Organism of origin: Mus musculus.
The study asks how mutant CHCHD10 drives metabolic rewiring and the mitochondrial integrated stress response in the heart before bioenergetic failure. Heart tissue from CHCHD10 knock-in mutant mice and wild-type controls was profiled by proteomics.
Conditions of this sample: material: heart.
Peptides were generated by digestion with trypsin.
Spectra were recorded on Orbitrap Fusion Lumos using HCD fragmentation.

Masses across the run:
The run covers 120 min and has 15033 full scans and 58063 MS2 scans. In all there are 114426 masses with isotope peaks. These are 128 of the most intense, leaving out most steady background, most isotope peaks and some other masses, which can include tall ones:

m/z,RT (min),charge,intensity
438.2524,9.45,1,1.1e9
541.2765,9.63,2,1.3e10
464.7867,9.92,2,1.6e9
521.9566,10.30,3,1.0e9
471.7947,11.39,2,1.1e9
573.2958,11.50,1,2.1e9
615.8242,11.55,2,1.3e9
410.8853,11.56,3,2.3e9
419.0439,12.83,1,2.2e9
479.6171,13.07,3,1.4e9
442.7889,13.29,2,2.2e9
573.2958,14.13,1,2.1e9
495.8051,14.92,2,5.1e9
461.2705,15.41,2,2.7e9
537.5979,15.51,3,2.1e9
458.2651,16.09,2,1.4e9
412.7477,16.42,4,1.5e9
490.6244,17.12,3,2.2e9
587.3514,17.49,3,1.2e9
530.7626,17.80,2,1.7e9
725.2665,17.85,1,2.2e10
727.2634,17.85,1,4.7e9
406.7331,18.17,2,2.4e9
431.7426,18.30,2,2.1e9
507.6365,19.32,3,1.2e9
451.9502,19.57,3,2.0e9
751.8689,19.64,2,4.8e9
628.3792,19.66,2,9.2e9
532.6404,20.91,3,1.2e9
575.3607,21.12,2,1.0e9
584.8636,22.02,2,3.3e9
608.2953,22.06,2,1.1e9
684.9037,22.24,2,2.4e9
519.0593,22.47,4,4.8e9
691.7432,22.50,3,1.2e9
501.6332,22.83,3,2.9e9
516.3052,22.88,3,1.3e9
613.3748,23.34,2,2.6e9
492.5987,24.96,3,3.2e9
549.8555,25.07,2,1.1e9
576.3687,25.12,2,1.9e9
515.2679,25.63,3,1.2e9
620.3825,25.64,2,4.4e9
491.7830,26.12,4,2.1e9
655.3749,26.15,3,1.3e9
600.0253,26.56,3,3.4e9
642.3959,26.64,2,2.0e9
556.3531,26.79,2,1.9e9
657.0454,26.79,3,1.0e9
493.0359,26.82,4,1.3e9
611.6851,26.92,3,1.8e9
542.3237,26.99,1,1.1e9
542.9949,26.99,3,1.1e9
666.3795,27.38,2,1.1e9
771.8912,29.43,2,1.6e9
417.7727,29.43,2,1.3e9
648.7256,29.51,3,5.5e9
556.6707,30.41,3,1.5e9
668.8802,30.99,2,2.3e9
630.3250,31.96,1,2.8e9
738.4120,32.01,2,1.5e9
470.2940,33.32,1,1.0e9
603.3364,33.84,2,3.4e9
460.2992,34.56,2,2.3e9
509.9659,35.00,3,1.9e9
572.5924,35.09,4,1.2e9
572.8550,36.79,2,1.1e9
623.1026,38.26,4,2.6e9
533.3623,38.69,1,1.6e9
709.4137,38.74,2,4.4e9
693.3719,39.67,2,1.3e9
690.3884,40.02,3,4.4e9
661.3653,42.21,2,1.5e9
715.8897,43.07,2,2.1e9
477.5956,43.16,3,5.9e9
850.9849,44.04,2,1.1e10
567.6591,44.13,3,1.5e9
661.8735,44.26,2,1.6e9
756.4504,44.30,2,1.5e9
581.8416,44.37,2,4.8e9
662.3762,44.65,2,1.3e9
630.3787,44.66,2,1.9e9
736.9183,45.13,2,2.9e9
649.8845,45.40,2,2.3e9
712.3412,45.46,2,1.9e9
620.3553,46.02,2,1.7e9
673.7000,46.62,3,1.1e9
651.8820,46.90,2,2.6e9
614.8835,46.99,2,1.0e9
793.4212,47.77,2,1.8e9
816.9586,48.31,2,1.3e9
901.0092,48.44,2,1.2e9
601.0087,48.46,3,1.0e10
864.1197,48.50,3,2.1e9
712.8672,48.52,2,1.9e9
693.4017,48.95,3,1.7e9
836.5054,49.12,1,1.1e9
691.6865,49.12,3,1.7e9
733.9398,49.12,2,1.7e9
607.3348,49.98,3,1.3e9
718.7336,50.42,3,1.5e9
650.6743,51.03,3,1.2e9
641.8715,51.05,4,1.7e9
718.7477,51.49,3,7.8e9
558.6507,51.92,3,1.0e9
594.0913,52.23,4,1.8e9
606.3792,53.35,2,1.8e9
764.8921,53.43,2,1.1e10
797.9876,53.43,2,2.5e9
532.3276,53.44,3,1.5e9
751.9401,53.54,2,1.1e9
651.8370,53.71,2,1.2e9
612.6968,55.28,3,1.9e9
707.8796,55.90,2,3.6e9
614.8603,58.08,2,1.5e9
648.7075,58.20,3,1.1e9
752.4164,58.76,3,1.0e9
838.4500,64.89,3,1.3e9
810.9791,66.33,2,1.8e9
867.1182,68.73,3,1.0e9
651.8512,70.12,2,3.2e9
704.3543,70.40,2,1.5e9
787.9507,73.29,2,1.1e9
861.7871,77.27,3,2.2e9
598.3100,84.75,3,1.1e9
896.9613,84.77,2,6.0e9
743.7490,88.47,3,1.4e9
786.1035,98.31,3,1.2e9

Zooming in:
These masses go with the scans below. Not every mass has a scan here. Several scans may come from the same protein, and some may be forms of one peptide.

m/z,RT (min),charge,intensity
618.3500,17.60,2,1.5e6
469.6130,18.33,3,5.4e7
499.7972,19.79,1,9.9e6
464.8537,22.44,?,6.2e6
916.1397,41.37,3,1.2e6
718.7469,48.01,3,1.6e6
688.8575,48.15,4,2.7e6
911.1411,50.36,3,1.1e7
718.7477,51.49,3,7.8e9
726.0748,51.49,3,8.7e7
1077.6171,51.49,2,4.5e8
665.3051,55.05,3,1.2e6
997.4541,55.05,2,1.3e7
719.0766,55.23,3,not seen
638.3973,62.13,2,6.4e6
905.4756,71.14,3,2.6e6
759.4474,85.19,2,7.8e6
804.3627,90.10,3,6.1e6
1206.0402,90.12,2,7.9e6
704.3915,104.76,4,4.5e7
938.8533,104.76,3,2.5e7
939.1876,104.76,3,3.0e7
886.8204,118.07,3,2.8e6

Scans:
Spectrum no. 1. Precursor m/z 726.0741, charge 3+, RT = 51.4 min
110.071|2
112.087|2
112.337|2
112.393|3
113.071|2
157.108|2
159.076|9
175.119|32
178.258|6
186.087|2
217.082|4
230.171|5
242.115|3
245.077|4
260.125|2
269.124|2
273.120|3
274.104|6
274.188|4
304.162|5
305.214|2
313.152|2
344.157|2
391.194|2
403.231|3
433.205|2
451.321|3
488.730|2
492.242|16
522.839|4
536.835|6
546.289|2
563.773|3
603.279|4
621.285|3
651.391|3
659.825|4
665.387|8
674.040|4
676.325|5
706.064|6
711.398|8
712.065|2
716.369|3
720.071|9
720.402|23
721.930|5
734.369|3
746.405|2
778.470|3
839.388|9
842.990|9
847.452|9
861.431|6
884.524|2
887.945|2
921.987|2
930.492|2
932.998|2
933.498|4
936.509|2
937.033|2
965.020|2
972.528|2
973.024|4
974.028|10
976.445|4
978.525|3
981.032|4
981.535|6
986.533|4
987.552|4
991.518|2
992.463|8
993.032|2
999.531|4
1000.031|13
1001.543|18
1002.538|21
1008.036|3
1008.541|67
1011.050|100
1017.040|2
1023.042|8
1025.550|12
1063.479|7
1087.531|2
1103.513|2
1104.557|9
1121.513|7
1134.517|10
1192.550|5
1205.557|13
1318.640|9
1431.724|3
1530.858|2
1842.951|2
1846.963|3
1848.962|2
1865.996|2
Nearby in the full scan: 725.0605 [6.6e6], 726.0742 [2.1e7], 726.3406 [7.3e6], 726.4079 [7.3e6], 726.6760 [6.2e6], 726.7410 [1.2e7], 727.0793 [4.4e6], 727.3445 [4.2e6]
Peptide call: [+304.2071]-K[+304.2071]LAEQELIETSER with a sodium ion in place of a proton (+21.982 Da) (unlocalised) (good, 90%)
What each peak is: immonium R-NH3 112.087, y1-H2O 157.108, y1 175.119, y2 304.162, tag ion 305.214, y3 391.194, y4 492.242, b4^2+ 536.835, y5-H2O 603.279, y5 621.285, b6^2+ 665.387, precursor-H2O^3+ 720.071, precursor-NH3^3+ 720.402, b7^2+ 721.930, y6 734.369, b8^2+ 778.470, b9^2+ 842.990, y7 847.452, b11^2+ 937.033, b12-NH3^2+ 993.032, y9-NH3 1087.531, y9 1104.557

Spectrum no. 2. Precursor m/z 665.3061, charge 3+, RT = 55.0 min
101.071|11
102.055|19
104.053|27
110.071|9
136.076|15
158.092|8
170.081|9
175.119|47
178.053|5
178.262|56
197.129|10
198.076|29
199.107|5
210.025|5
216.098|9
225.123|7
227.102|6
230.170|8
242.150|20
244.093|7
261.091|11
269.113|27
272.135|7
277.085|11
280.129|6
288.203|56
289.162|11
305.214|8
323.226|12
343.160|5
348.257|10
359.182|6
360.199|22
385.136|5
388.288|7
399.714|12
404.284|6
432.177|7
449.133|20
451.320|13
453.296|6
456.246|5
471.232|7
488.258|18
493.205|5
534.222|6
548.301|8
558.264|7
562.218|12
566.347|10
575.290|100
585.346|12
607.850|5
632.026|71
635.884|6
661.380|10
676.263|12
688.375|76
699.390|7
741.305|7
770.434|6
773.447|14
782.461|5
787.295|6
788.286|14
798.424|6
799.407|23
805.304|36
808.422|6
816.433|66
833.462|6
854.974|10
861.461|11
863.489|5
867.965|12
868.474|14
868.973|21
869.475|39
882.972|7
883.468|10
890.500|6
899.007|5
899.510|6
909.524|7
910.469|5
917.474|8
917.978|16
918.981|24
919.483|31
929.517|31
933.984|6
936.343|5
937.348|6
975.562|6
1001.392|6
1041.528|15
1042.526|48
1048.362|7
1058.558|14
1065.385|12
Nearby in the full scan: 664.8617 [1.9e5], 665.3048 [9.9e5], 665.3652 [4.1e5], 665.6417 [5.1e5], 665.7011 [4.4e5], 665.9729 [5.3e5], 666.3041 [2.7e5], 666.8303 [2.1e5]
Peptide call: M[+15.9949]EGDLNEMEIQLSQANR (firm, 99%)
What each peak is: immonium Q 101.071, immonium E 102.055, immonium M 104.053, y1-NH3 158.092, y1 175.119, internal-SQ 216.098, internal-IQ 242.150, internal-NE 244.093, internal-EM 261.091, y2-NH3 272.135, b2 277.085, y2 289.162, internal-DLN 343.160, y3 360.199, b4-CH4SO 385.136, y7-H2O^2+ 399.714, b4 449.133, y4-NH3 471.232, y4 488.258, a5 534.222, y5-NH3 558.264, b5 562.218, y5 575.290, b6 676.263, y6 688.375, b7-CH4SO 741.305, b7-H2O 787.295, y7-H2O 798.424, y7-NH3 799.407, b7 805.304, y7 816.433, y8 929.517, b8 936.343, b8 isotope 937.348, b9-CH4SO 1001.392, y9-NH3 1041.528, b9-NH3 1048.362, y9 1058.558, b9 1065.385

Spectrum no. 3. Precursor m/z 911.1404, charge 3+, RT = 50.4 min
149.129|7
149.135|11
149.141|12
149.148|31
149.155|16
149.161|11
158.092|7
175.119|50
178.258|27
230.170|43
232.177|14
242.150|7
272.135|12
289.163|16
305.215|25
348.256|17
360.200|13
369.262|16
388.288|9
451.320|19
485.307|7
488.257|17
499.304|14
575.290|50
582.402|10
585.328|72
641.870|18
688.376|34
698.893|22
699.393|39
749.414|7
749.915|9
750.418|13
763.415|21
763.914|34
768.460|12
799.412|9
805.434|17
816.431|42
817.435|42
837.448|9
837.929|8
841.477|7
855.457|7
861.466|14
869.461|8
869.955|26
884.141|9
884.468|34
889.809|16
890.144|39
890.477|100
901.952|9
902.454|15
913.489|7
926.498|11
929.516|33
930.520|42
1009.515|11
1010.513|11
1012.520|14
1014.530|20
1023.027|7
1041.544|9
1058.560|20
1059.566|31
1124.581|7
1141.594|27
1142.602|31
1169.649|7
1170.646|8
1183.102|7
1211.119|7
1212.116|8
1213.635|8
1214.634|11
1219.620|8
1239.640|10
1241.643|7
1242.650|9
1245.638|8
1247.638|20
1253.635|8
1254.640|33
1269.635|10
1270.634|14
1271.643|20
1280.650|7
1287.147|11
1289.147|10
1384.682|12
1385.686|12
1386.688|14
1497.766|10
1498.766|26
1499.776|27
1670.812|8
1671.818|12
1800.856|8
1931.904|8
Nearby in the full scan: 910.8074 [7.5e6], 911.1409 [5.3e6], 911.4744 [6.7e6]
Peptide call: [+304.2071]-K[+304.2071]MEGDLNEM[+15.9949]EIQLSQANR picked at isotope +1 (good, 85%); or something else (speculative, 15%)
What each peak is: y1-NH3 158.092, y1 175.119, y2-NH3 272.135, y2 289.163, tag ion 305.215, y3 360.200, b1^2+ 369.262, y4 488.257, b3^2+ 499.304, y5 575.290, b5^2+ 585.328, b6^2+ 641.870, y6 688.376, b7^2+ 698.893, b7^2+ isotope 699.393, b8^2+ 763.415, b8^2+ isotope 763.914, y7-NH3 799.412, y7 816.431, y7 isotope 817.435, y8 929.516, y8 isotope 930.520, y9 1058.560, y9 isotope 1059.566, y10-CH4SO 1141.594, y10-CH4SO isotope 1142.602, b5 1169.649, b5 isotope 1170.646, b17-H2O^2+ 1269.635, y11-CH4SO 1270.634, y11-CH4SO isotope 1271.643, y12-CH4SO 1384.682, y12-CH4SO isotope 1385.686, y12-CH4SO 2nd isotope 1386.688, y13-CH4SO 1497.766, y13-CH4SO isotope 1498.766, y13-CH4SO 2nd isotope 1499.776

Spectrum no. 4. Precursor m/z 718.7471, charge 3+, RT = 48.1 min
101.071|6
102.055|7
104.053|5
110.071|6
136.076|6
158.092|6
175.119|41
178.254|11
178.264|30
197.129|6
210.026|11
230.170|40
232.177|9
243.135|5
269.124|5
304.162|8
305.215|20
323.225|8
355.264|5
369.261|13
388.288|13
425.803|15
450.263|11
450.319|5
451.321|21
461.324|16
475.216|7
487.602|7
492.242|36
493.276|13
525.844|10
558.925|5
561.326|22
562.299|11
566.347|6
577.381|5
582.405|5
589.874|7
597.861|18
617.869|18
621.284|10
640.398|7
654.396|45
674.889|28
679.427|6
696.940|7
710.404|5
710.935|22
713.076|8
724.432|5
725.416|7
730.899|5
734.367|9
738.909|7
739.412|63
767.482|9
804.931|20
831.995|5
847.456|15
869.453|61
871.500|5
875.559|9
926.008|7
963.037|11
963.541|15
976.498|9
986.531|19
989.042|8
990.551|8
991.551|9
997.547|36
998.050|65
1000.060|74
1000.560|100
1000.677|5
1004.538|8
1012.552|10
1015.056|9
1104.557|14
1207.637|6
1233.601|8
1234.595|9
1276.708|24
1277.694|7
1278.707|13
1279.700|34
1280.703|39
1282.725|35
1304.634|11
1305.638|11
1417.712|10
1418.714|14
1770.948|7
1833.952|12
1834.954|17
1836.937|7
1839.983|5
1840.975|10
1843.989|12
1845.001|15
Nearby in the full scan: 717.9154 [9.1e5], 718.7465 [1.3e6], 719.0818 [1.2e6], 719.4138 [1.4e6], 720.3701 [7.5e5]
Compared with scan 1, this peptide measures about 21.98 Da lighter. The peaks in common include scan 1's y1, y2, y4, y5, y6, y7 and y9. Moved by the same mass, divided by the ion's charge: scan 1's b4^2+ to 525.844, b6^2+ to 654.396, b7^2+ to 710.935, b8^2+ to 767.482, b9^2+ to 831.995.
Peptide call: [+304.2071]-K[+304.2071]LAEQELIETSER (firm, 99%)
What each peak is: immonium Q 101.071, immonium E 102.055, y1-NH3 158.092, y1 175.119, y2 304.162, tag ion 305.215, b1^2+ 369.261, b2^2+ 425.803, b3^2+ 461.324, y4-NH3 475.216, y4 492.242, b4^2+ 525.844, b5^2+ 589.874, y5 621.284, b6^2+ 654.396, b7^2+ 710.935, precursor-NH3^3+ 713.076, y6 734.367, b8^2+ 767.482, b9^2+ 831.995, y7 847.456, y8 976.498, b12^2+ 990.551, y9 1104.557, y10 1233.601, y10 isotope 1234.595, y11 1304.634, y11 isotope 1305.638, y12 1417.712, y12 isotope 1418.714

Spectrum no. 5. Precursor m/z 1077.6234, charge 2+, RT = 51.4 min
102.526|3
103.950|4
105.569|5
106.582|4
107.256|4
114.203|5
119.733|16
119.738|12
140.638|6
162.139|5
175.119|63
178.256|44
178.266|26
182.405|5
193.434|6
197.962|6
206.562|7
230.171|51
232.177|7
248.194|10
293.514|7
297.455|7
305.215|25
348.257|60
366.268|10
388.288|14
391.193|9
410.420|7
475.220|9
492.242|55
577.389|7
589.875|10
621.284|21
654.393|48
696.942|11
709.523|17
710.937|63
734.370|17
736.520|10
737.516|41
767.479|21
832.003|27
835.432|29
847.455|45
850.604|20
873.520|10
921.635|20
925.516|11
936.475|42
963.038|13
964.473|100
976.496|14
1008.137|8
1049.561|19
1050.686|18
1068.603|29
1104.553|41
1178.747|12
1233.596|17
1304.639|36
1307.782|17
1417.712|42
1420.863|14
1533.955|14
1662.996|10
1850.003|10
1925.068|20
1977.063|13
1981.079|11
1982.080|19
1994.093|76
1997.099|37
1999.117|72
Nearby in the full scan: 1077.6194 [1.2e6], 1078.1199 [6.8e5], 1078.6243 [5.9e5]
Same neutral mass as scan 4, in a different charge state, but 3 min later. Shared peaks include scan 4's y5, y6, y7, y8, y9, y10, y11 and y12.
Peptide call: [+304.2071]-K[+304.2071]LAEQELIETSER (firm, 99%)
What each peak is: y1 175.119, tag ion 305.215, y3 391.193, y4-NH3 475.220, y4 492.242, y5 621.284, b6^2+ 654.393, a1 709.523, b7^2+ 710.937, y6 734.370, b1 737.516, b8^2+ 767.479, b9^2+ 832.003, y7 847.455, b2 850.604, b10-H2O^2+ 873.520, b3 921.635, y8 976.496, b4 1050.686, precursor-H2O^2+ 1068.603, y9 1104.553, b5 1178.747, y10 1233.596, y11 1304.639, b6 1307.782, y12 1417.712, b7 1420.863, b8 1533.955, b9 1662.996

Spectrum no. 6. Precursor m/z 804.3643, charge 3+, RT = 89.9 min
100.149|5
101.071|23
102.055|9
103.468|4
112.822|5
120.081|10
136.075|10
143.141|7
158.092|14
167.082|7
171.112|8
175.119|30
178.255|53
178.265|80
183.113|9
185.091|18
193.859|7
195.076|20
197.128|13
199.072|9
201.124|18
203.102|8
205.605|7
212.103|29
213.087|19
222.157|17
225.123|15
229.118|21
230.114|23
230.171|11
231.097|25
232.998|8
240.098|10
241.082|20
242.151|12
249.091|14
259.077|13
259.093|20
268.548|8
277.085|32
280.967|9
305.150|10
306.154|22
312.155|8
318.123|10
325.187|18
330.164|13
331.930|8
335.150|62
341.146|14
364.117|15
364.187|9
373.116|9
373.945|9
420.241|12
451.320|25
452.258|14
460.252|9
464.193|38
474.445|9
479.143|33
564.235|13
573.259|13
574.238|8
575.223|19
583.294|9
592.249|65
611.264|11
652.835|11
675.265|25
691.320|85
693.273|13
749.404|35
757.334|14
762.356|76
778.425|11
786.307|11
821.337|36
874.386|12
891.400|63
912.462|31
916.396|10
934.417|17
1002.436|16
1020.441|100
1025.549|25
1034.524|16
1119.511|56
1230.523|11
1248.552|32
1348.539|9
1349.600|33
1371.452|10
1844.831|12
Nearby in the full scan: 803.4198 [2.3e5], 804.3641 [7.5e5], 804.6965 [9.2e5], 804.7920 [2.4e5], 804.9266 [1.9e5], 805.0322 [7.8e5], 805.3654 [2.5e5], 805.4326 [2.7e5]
Peptide call: M[+15.9949]ESDLTQLQTEVEEAVQEC[+57.0215]R (firm, 99%)
What each peak is: immonium Q 101.071, immonium E 102.055, y1-NH3 158.092, internal-AV 171.112, y1 175.119, internal-DL-CO 201.124, internal-TE-CO 203.102, internal-TQ-H2O 212.103, b2-CH4SO 213.087, internal-DL 229.118, internal-TQ 230.114, internal-TE 231.097, internal-EE-H2O 241.082, internal-QL 242.151, a2 249.091, b2-H2O 259.077, internal-EE 259.093, b2 277.085, internal-DLT-H2O 312.155, y2-NH3 318.123, internal-DLT 330.164, y2 335.150, b3 364.117, y3 464.193, b4 479.143, y4-H2O 574.238, y4-NH3 575.223, y4 592.249, b6-H2O 675.265, y5 691.320, b6 693.273, b7-CH4SO 757.334, y6 762.356, b7 821.337, y7 891.400, b8 934.417, y8-H2O 1002.436, y8 1020.441, y9 1119.511, y10 1248.552, y11 1349.600

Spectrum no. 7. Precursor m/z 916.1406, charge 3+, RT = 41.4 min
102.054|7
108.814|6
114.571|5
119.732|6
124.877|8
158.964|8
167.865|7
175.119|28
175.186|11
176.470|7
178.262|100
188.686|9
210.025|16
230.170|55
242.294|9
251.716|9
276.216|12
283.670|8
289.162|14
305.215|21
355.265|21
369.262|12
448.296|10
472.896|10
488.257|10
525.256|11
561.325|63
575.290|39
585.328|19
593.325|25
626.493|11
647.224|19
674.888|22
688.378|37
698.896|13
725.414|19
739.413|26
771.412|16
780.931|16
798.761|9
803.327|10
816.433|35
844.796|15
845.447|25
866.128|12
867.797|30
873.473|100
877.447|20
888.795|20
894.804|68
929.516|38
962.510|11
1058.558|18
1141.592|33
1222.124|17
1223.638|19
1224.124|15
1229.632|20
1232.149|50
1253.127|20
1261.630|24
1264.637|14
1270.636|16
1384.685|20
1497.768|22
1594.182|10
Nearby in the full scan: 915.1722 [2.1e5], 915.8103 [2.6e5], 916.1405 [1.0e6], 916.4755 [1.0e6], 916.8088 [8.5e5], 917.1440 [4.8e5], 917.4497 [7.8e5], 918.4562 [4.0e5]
Compared with scan 2, this peptide measures about 752.50 Da heavier. The peaks in common include scan 2's y1, y2, y4, y5, y6, y7, y8 and y9.
Peptide call: [+304.2071]-K[+304.2071]M[+15.9949]EGDLNEM[+15.9949]EIQLSQANR (firm, 99%)
What each peak is: immonium E 102.054, y1 175.119, y2 289.162, tag ion 305.215, b1^2+ 369.262, y4 488.257, y5 575.290, b5^2+ 593.325, y6 688.378, b8^2+ 771.412, y7 816.433, precursor-CH4SO^3+ 894.804, y8 929.516, y9 1058.558, y10-CH4SO 1141.592, b16^2+ 1229.632, y11-CH4SO 1270.636, y12-CH4SO 1384.685, y13-CH4SO 1497.768

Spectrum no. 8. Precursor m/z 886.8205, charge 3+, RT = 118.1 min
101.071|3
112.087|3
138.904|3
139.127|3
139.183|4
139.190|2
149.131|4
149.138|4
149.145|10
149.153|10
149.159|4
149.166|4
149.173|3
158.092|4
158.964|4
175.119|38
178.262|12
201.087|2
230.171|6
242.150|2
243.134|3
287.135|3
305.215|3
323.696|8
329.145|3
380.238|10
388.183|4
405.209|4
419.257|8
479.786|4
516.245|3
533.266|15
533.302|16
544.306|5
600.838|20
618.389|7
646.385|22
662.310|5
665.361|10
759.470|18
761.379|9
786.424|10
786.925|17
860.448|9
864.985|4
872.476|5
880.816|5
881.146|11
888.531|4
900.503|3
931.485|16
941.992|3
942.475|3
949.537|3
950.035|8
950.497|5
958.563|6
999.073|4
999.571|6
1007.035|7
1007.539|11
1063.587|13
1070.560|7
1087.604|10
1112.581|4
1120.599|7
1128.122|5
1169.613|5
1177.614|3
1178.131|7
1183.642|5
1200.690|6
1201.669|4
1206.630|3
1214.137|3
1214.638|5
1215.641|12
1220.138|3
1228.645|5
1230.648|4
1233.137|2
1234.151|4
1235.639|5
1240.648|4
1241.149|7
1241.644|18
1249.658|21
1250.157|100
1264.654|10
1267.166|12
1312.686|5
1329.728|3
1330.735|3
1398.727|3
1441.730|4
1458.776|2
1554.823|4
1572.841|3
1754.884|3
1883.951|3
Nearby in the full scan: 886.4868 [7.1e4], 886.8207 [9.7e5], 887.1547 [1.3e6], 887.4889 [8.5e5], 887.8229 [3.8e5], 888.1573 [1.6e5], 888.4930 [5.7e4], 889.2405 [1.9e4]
Peptide call: [+304.2071]-NNLLQAELEELRAVVEQTER (firm, 99%)
What each peak is: immonium Q 101.071, immonium R-NH3 112.087, y1-NH3 158.092, y1 175.119, internal-AE 201.087, internal-LQ 242.150, internal-EL 243.134, y2-NH3 287.135, tag ion 305.215, internal-QAE 329.145, y3-NH3 388.183, y3 405.209, b1 419.257, y4-NH3 516.245, y4 533.266, b2 533.302, y10^2+ 600.838, a3 618.389, b3 646.385, y5 662.310, y11^2+ 665.361, b4 759.470, y6 761.379, y13^2+ 786.424, y13^2+ isotope 786.925, y7 860.448, precursor-H2O^3+ 880.816, precursor-NH3^3+ 881.146, y8 931.485, b14^2+ 949.537, y16^2+ 950.497, b6 958.563, b15^2+ 999.073, b15^2+ isotope 999.571, y17^2+ 1007.035, y17^2+ isotope 1007.539, b16^2+ 1063.587, b7 1087.604, y19^2+ 1120.599, b8 1200.690, b19-NH3^2+ 1234.151, b9 1329.728, b9 isotope 1330.735, b10 1458.776, b11-NH3 1554.823, y15-NH3 1754.884

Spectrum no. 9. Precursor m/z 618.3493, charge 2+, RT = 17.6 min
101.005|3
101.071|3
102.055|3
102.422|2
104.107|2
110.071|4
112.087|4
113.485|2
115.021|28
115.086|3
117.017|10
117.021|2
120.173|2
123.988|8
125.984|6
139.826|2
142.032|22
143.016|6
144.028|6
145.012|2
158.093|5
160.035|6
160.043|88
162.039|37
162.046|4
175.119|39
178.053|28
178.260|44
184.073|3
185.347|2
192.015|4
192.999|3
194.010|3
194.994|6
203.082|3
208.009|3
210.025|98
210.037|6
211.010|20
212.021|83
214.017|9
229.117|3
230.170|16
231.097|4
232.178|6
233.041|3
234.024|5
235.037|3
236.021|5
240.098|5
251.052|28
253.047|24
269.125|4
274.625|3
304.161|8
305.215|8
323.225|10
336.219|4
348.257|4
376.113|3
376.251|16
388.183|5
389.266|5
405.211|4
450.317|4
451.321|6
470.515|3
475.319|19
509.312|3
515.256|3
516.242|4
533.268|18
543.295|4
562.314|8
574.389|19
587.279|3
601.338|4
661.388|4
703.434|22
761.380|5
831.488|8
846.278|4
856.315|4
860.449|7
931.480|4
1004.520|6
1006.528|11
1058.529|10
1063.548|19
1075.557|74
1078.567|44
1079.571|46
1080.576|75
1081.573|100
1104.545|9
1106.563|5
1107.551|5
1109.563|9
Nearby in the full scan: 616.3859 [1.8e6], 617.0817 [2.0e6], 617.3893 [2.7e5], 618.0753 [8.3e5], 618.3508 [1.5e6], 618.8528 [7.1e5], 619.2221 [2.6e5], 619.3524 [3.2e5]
Compared with scan 8, the neutral mass is about 1422.76 Da lighter. Shared peaks include scan 8's y1, y3, y4, y6 and y7.
Peptide call: [+304.2071]-AVVEQTER (good, 90%)
What each peak is: immonium Q 101.071, immonium E 102.055, immonium R-NH3 112.087, y1-NH3 158.093, y1 175.119, y2 304.161, tag ion 305.215, a1 348.257, b1 376.251, y3-NH3 388.183, y3 405.211, b2 475.319, y4-H2O 515.256, y4-NH3 516.242, y4 533.268, b3 574.389, b4 703.434, y6 761.380, b5 831.488, y7 860.449

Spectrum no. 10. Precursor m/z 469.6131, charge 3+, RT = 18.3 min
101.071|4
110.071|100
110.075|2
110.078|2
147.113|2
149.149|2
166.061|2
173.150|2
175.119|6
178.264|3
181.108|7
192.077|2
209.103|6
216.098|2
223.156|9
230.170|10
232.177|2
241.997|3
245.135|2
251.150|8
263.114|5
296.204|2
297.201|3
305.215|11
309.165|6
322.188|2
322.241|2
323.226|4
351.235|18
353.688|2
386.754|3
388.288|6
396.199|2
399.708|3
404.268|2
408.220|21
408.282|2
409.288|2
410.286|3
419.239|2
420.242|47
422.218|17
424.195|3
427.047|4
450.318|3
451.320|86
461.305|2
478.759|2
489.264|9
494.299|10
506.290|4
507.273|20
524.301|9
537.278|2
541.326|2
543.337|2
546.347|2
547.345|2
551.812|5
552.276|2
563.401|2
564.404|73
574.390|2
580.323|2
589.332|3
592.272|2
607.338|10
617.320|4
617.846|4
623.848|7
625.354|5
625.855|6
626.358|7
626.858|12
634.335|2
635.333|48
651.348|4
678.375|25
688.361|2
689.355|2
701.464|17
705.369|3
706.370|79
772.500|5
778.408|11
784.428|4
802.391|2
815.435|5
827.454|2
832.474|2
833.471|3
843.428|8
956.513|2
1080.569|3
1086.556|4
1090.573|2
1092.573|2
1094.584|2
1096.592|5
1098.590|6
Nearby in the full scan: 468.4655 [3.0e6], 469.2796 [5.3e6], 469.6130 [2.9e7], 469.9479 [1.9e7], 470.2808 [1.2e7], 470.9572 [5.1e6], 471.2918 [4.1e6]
Peptide call: [+304.2071]-N[+0.9840]SQAHLK[+304.2071] (firm, 99%)
What each peak is: immonium Q 101.071, immonium H 110.071, internal-AH-CO 181.108, internal-AH 209.103, internal-SQ 216.098, internal-HL-CO 223.156, internal-HL 251.150, tag ion 305.215, internal-AHL 322.188, y3^2+ 351.235, y4^2+ 386.754, b1 420.242, b5^2+ 422.218, internal-SQAH 424.195, y1 451.320, b6^2+ 478.759, b2-H2O 489.264, y6^2+ 494.299, b2 507.273, y2 564.404, a3 607.338, b3-H2O 617.320, b3 635.333, a4 678.375, b4-H2O 688.361, y3 701.464, b4 706.370, y4 772.500, a5 815.435, b5 843.428, b6 956.513

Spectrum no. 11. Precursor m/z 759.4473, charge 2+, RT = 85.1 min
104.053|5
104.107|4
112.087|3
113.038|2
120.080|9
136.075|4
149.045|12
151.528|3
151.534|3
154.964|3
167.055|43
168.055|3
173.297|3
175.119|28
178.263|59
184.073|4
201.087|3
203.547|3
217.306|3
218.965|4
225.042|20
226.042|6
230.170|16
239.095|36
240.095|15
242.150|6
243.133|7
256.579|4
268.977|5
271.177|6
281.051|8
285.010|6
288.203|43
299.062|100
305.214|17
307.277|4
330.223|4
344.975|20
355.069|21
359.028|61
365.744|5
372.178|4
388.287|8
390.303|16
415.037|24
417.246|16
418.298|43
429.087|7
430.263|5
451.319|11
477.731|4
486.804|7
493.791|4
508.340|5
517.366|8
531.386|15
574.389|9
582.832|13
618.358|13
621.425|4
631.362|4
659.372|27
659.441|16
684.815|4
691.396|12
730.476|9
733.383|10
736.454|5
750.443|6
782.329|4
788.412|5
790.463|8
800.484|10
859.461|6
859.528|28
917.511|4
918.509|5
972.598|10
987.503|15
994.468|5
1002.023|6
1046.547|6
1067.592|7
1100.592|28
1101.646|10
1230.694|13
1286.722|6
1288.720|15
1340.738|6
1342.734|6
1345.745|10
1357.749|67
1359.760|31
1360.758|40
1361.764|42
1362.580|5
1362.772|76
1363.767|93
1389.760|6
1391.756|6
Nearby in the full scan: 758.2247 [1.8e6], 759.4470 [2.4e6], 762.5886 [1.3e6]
Peptide call: [+304.2071]-LLQAEIEELR (tentative, 50%); or [+304.2071]-LLQAELEELR (tentative, 50%)
Leucine and isoleucine cannot be told apart here.
What each peak is (best match): immonium R-NH3 112.087, y1 175.119, y2-NH3 271.177, y2 288.203, tag ion 305.214, internal-EIE 372.178, a1 390.303, y3 417.246, b1 418.298, b2 531.386, y5 659.372, b3 659.441, b4 730.476, precursor-H2O^2+ 750.443, y6 788.412, y7 859.461, b5 859.528, b6 972.598, y8 987.503, y9 1100.592, b7 1101.646, b8 1230.694

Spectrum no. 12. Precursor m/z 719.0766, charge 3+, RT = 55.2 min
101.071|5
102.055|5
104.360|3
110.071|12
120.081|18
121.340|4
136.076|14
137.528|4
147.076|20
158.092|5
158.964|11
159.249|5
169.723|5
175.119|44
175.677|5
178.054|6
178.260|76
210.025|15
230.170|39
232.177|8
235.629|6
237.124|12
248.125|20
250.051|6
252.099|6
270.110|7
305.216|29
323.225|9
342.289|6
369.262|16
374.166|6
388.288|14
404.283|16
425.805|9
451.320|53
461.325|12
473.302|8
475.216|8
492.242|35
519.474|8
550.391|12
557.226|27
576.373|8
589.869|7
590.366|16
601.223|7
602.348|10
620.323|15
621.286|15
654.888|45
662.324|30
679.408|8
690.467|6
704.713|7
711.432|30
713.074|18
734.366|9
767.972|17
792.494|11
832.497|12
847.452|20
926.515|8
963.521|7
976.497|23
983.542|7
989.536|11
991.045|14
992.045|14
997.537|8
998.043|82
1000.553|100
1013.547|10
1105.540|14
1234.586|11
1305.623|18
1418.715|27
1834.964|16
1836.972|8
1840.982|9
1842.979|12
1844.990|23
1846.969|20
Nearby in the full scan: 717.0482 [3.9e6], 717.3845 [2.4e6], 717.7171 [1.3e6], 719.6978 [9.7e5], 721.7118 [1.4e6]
Relative to scan 5, this peptide measures about 0.98 Da heavier. Recurring here: that scan's y1, y4, y5, y6, y7 and y8. Shifted by that mass, divided by the ion's charge: scan 5's b6^2+ to 654.888, b7^2+ to 711.432, b8^2+ to 767.972, b9^2+ to 832.497, y9 to 1105.540.
Peptide call: [+304.2071]-K[+304.2071]LAEQ[+0.9840]ELIETSER (firm, 99%)
What each peak is: immonium E 102.055, y1-NH3 158.092, y1 175.119, tag ion 305.216, b1^2+ 369.262, y3-NH3 374.166, b2^2+ 425.805, b3^2+ 461.325, y4-NH3 475.216, y4 492.242, b5^2+ 590.366, y5 621.286, b6^2+ 654.888, b7^2+ 711.432, precursor-H2O^3+ 713.074, y6 734.366, b8^2+ 767.972, b9^2+ 832.497, y7 847.452, y8 976.497, b12^2+ 991.045, y9 1105.540, y10 1234.586, y11 1305.623, y12 1418.715

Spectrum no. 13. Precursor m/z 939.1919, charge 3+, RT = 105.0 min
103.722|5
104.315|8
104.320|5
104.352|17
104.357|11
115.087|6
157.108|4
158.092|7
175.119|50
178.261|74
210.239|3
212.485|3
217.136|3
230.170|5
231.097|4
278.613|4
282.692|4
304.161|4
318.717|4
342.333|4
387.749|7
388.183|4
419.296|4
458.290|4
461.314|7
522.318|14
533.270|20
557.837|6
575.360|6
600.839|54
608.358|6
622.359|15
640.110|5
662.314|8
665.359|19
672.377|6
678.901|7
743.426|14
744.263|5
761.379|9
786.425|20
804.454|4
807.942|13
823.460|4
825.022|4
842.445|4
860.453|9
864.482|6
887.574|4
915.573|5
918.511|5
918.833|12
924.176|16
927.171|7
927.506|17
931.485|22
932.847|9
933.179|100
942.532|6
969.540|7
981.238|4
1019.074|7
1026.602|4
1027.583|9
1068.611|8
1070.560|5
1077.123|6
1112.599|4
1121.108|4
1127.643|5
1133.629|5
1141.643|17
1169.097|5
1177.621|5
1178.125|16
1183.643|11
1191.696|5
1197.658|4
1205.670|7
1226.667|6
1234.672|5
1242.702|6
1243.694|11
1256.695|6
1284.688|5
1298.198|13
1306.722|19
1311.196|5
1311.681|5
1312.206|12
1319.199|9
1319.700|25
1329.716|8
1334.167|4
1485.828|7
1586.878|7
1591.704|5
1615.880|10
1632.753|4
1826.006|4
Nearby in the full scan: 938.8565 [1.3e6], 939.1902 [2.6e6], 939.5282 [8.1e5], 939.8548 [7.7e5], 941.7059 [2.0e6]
Peptide call: [+304.2071]-RNNLLQAELEELRAVVEQTER picked at isotope +1 (firm, 99%)
What each peak is: y1-H2O 157.108, y1-NH3 158.092, y1 175.119, internal-TE 231.097, y2 304.161, y3-NH3 388.183, b5^2+ 458.290, b1 461.314, b6^2+ 522.318, y4 533.270, b7^2+ 557.837, b2 575.360, y10^2+ 600.839, b8^2+ 622.359, y5 662.314, y11^2+ 665.359, b3-NH3 672.377, b9^2+ 678.901, b10^2+ 743.426, y6 761.379, y13^2+ 786.425, b11^2+ 807.942, y7-H2O 842.445, y7 860.453, b12^2+ 864.482, a5 887.574, b5 915.573, y8 931.485, precursor-H2O^3+ 932.847, precursor-NH3^3+ 933.179, b13^2+ 942.532, b14-NH3^2+ 969.540, b15-NH3^2+ 1019.074, b6-NH3 1026.602, b15^2+ 1027.583, b16-NH3^2+ 1068.611, y9-NH3 1070.560, b16^2+ 1077.123, b17^2+ 1141.643, y20-NH3^2+ 1169.097, y20^2+ 1177.621, y20^2+ isotope 1178.125, y10-NH3 1183.643, b18^2+ 1205.670, b8-NH3 1226.667, b8 1243.694, b20-NH3^2+ 1312.206, y11 1329.716, b10 1485.828

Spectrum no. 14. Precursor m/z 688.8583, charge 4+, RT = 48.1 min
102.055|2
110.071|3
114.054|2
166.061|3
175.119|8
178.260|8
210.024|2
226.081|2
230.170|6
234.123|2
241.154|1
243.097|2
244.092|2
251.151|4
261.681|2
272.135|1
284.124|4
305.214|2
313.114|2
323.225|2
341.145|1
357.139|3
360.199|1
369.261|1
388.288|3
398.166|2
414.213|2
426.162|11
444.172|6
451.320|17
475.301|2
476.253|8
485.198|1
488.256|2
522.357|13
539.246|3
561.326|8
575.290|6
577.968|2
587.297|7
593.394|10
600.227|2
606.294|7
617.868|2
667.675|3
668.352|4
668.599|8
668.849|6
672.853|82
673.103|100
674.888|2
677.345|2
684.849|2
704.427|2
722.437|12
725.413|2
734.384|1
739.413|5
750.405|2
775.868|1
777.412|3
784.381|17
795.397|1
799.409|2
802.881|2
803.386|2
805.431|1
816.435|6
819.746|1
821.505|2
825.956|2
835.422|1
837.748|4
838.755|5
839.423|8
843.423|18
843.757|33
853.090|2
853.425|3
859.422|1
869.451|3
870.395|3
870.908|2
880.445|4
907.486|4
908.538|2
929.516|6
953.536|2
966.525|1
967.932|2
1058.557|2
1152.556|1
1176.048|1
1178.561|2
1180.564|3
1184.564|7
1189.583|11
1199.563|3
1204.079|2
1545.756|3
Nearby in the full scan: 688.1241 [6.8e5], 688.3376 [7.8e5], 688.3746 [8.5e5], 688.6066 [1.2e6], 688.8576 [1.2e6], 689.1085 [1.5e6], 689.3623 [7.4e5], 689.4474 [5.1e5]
Peptide call: [+304.2071]-K[+304.2071]M[+15.9949]EGDLNEMEIQLSQANR plus a sodium ion in place of a proton (+21.982 Da), site not determined (speculative, 35%); or [+304.2071]-K[+304.2071]MEGDLNEM[+15.9949]EIQLSQANR + a sodium ion in place of a proton (+21.982 Da) (site open) (speculative, 5%); or something else (tentative, 60%)
Same sequence; the site is what is uncertain.
What each peak is (best match): immonium E 102.055, y1 175.119, y2-NH3 272.135, tag ion 305.214, y3 360.199, b1^2+ 369.261, y4 488.256, y5 575.290, precursor-CH4SO^4+ 672.853, precursor-CH4SO^4+ isotope 673.103, y13-NH3^2+ 775.868, y13^2+ 784.381, y7-NH3 799.409, y7 816.435, y15^2+ 870.395, y8 929.516, y9 1058.557

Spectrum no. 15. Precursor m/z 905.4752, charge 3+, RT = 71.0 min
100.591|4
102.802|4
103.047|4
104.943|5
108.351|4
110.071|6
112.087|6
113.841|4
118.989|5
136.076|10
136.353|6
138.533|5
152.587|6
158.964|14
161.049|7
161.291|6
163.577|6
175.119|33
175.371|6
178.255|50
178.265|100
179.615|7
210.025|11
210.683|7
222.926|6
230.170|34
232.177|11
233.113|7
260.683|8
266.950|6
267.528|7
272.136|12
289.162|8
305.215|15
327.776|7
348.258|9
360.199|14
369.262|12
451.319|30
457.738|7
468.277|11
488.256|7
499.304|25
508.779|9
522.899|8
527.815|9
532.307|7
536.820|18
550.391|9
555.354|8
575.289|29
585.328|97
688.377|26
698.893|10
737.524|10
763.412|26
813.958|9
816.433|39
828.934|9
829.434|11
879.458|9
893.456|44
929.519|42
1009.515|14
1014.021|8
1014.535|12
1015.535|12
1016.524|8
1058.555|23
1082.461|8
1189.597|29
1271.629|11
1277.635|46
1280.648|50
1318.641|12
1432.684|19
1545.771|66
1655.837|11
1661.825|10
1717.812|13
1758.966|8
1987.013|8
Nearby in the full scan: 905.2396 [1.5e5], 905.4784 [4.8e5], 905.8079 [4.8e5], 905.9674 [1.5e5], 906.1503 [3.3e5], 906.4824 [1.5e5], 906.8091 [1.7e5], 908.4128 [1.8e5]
Against scan 7, the neutral mass is about 32.00 Da lighter. Recurring here: scan 7's y1, y2, y4, y5, y6, y7, y8 and y9.
Peptide call: [+304.2071]-K[+304.2071]MEGDLNEMEIQLSQANR (firm, 99%)
What each peak is: immonium R-NH3 112.087, y1 175.119, y2-NH3 272.136, y2 289.162, tag ion 305.215, y3 360.199, b1^2+ 369.262, y4 488.256, b3^2+ 499.304, b4^2+ 527.815, y5 575.289, b5^2+ 585.328, y6 688.377, b7^2+ 698.893, b1 737.524, b8^2+ 763.412, y7 816.433, b9^2+ 828.934, b9^2+ isotope 829.434, b10^2+ 893.456, y8 929.519, b12^2+ 1014.021, y9 1058.555, y10 1189.597, y11 1318.641, y12 1432.684, y13 1545.771, y15 1717.812

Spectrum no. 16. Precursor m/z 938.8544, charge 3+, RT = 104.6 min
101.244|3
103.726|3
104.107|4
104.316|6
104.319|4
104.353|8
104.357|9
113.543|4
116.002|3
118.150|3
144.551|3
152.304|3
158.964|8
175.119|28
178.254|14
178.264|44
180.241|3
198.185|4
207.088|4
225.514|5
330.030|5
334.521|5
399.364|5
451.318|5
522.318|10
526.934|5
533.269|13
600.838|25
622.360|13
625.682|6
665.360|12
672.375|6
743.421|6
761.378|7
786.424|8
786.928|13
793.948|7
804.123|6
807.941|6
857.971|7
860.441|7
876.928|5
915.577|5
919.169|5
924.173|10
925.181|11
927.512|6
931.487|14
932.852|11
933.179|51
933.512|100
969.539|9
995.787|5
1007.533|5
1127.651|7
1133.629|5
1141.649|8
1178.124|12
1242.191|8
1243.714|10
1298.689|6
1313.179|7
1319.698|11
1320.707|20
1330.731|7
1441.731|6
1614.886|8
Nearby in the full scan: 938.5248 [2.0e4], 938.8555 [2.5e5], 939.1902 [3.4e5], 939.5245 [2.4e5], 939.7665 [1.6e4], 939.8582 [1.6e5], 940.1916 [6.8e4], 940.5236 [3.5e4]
Against scan 8, this peptide measures about 156.10 Da heavier. Shared peaks include that scan's y1, y4, y6, y7, y8, y10^2+, y11^2+ and y13^2+. Shifted by that mass, divided by the ion's charge: scan 8's b4 to 915.577 (b5 here), b7 to 1243.714 (b8 here), b10 to 1614.886 (b11 here), b16^2+ to 1141.649 (b17^2+ here).
Peptide call: [+304.2071]-RNNLLQAELEELRAVVEQTER (firm, 99%)
What each peak is: y1 175.119, b6^2+ 522.318, y4 533.269, y10^2+ 600.838, b8^2+ 622.360, y11^2+ 665.360, b3-NH3 672.375, b10^2+ 743.421, y6 761.378, y13^2+ 786.424, y13^2+ isotope 786.928, b11^2+ 807.941, y7 860.441, b5 915.577, y8 931.487, precursor-H2O^3+ 932.852, precursor-NH3^3+ 933.179, precursor-NH3^3+ isotope 933.512, b14-NH3^2+ 969.539, b17^2+ 1141.649, b8 1243.714, b20^2+ 1320.707, y12-NH3 1441.731, b11 1614.886

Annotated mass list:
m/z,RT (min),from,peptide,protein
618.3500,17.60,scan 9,[+304.2071]-AVVEQTER,Myh6 (or a close relative)
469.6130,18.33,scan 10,[+304.2071]-N[+0.9840]SQAHLK[+304.2071],Myh6
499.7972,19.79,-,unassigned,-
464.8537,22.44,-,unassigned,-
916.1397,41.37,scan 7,[+304.2071]-K[+304.2071]M[+15.9949]EGDLNEM[+15.9949]EIQLSQANR,Myh6
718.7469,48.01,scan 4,[+304.2071]-K[+304.2071]LAEQELIETSER,Myh6 (or a close relative)
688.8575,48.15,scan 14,"[+304.2071]-K[+304.2071]M[+15.9949]EGDLNEMEIQLSQANR plus a sodium ion in place of a proton (+21.982 Da), site not determined (only a guess)","Myh6, if the peptide is right"
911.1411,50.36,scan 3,[+304.2071]-K[+304.2071]MEGDLNEM[+15.9949]EIQLSQANR picked at isotope +1,Myh6
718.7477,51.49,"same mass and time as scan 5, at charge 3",[+304.2071]-K[+304.2071]LAEQELIETSER,Myh6 (or a close relative)
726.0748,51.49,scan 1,[+304.2071]-K[+304.2071]LAEQELIETSER with a sodium ion in place of a proton (+21.982 Da) (unlocalised),Myh6 (or a close relative)
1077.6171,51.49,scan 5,[+304.2071]-K[+304.2071]LAEQELIETSER,Myh6 (or a close relative)
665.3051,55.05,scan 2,M[+15.9949]EGDLNEMEIQLSQANR,Myh6
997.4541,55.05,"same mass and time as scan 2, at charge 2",M[+15.9949]EGDLNEMEIQLSQANR,Myh6
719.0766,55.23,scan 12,[+304.2071]-K[+304.2071]LAEQ[+0.9840]ELIETSER,Myh6 (or a close relative)
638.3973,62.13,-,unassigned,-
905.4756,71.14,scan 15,[+304.2071]-K[+304.2071]MEGDLNEMEIQLSQANR,Myh6
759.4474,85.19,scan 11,[+304.2071]-LLQAEIEELR (I or L uncertain),Myh6 (or a close relative)
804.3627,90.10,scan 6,M[+15.9949]ESDLTQLQTEVEEAVQEC[+57.0215]R,Myh6
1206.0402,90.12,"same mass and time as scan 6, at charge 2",M[+15.9949]ESDLTQLQTEVEEAVQEC[+57.0215]R,Myh6
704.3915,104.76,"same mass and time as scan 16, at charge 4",[+304.2071]-RNNLLQAELEELRAVVEQTER,Myh6 (or a close relative)
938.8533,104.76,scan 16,[+304.2071]-RNNLLQAELEELRAVVEQTER,Myh6 (or a close relative)
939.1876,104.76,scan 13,[+304.2071]-RNNLLQAELEELRAVVEQTER picked at isotope +1,Myh6 (or a close relative)
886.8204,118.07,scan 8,[+304.2071]-NNLLQAELEELRAVVEQTER,Myh6 (or a close relative)

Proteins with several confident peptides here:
- Scans 1, 2, 3, 4, 5, 6, 7, 8, 9, 10, 11, 12, 13, 15 and 16: 9 peptides of Myosin-6 (Myh6, Q02566). These scans cover residues 1619-1636, 1647-1653, 1679-1699, 1702-1714 and 1732-1751 of its 1938 residues. 5 of the peptides could also come from a close relative. Scan 14 may belong here too.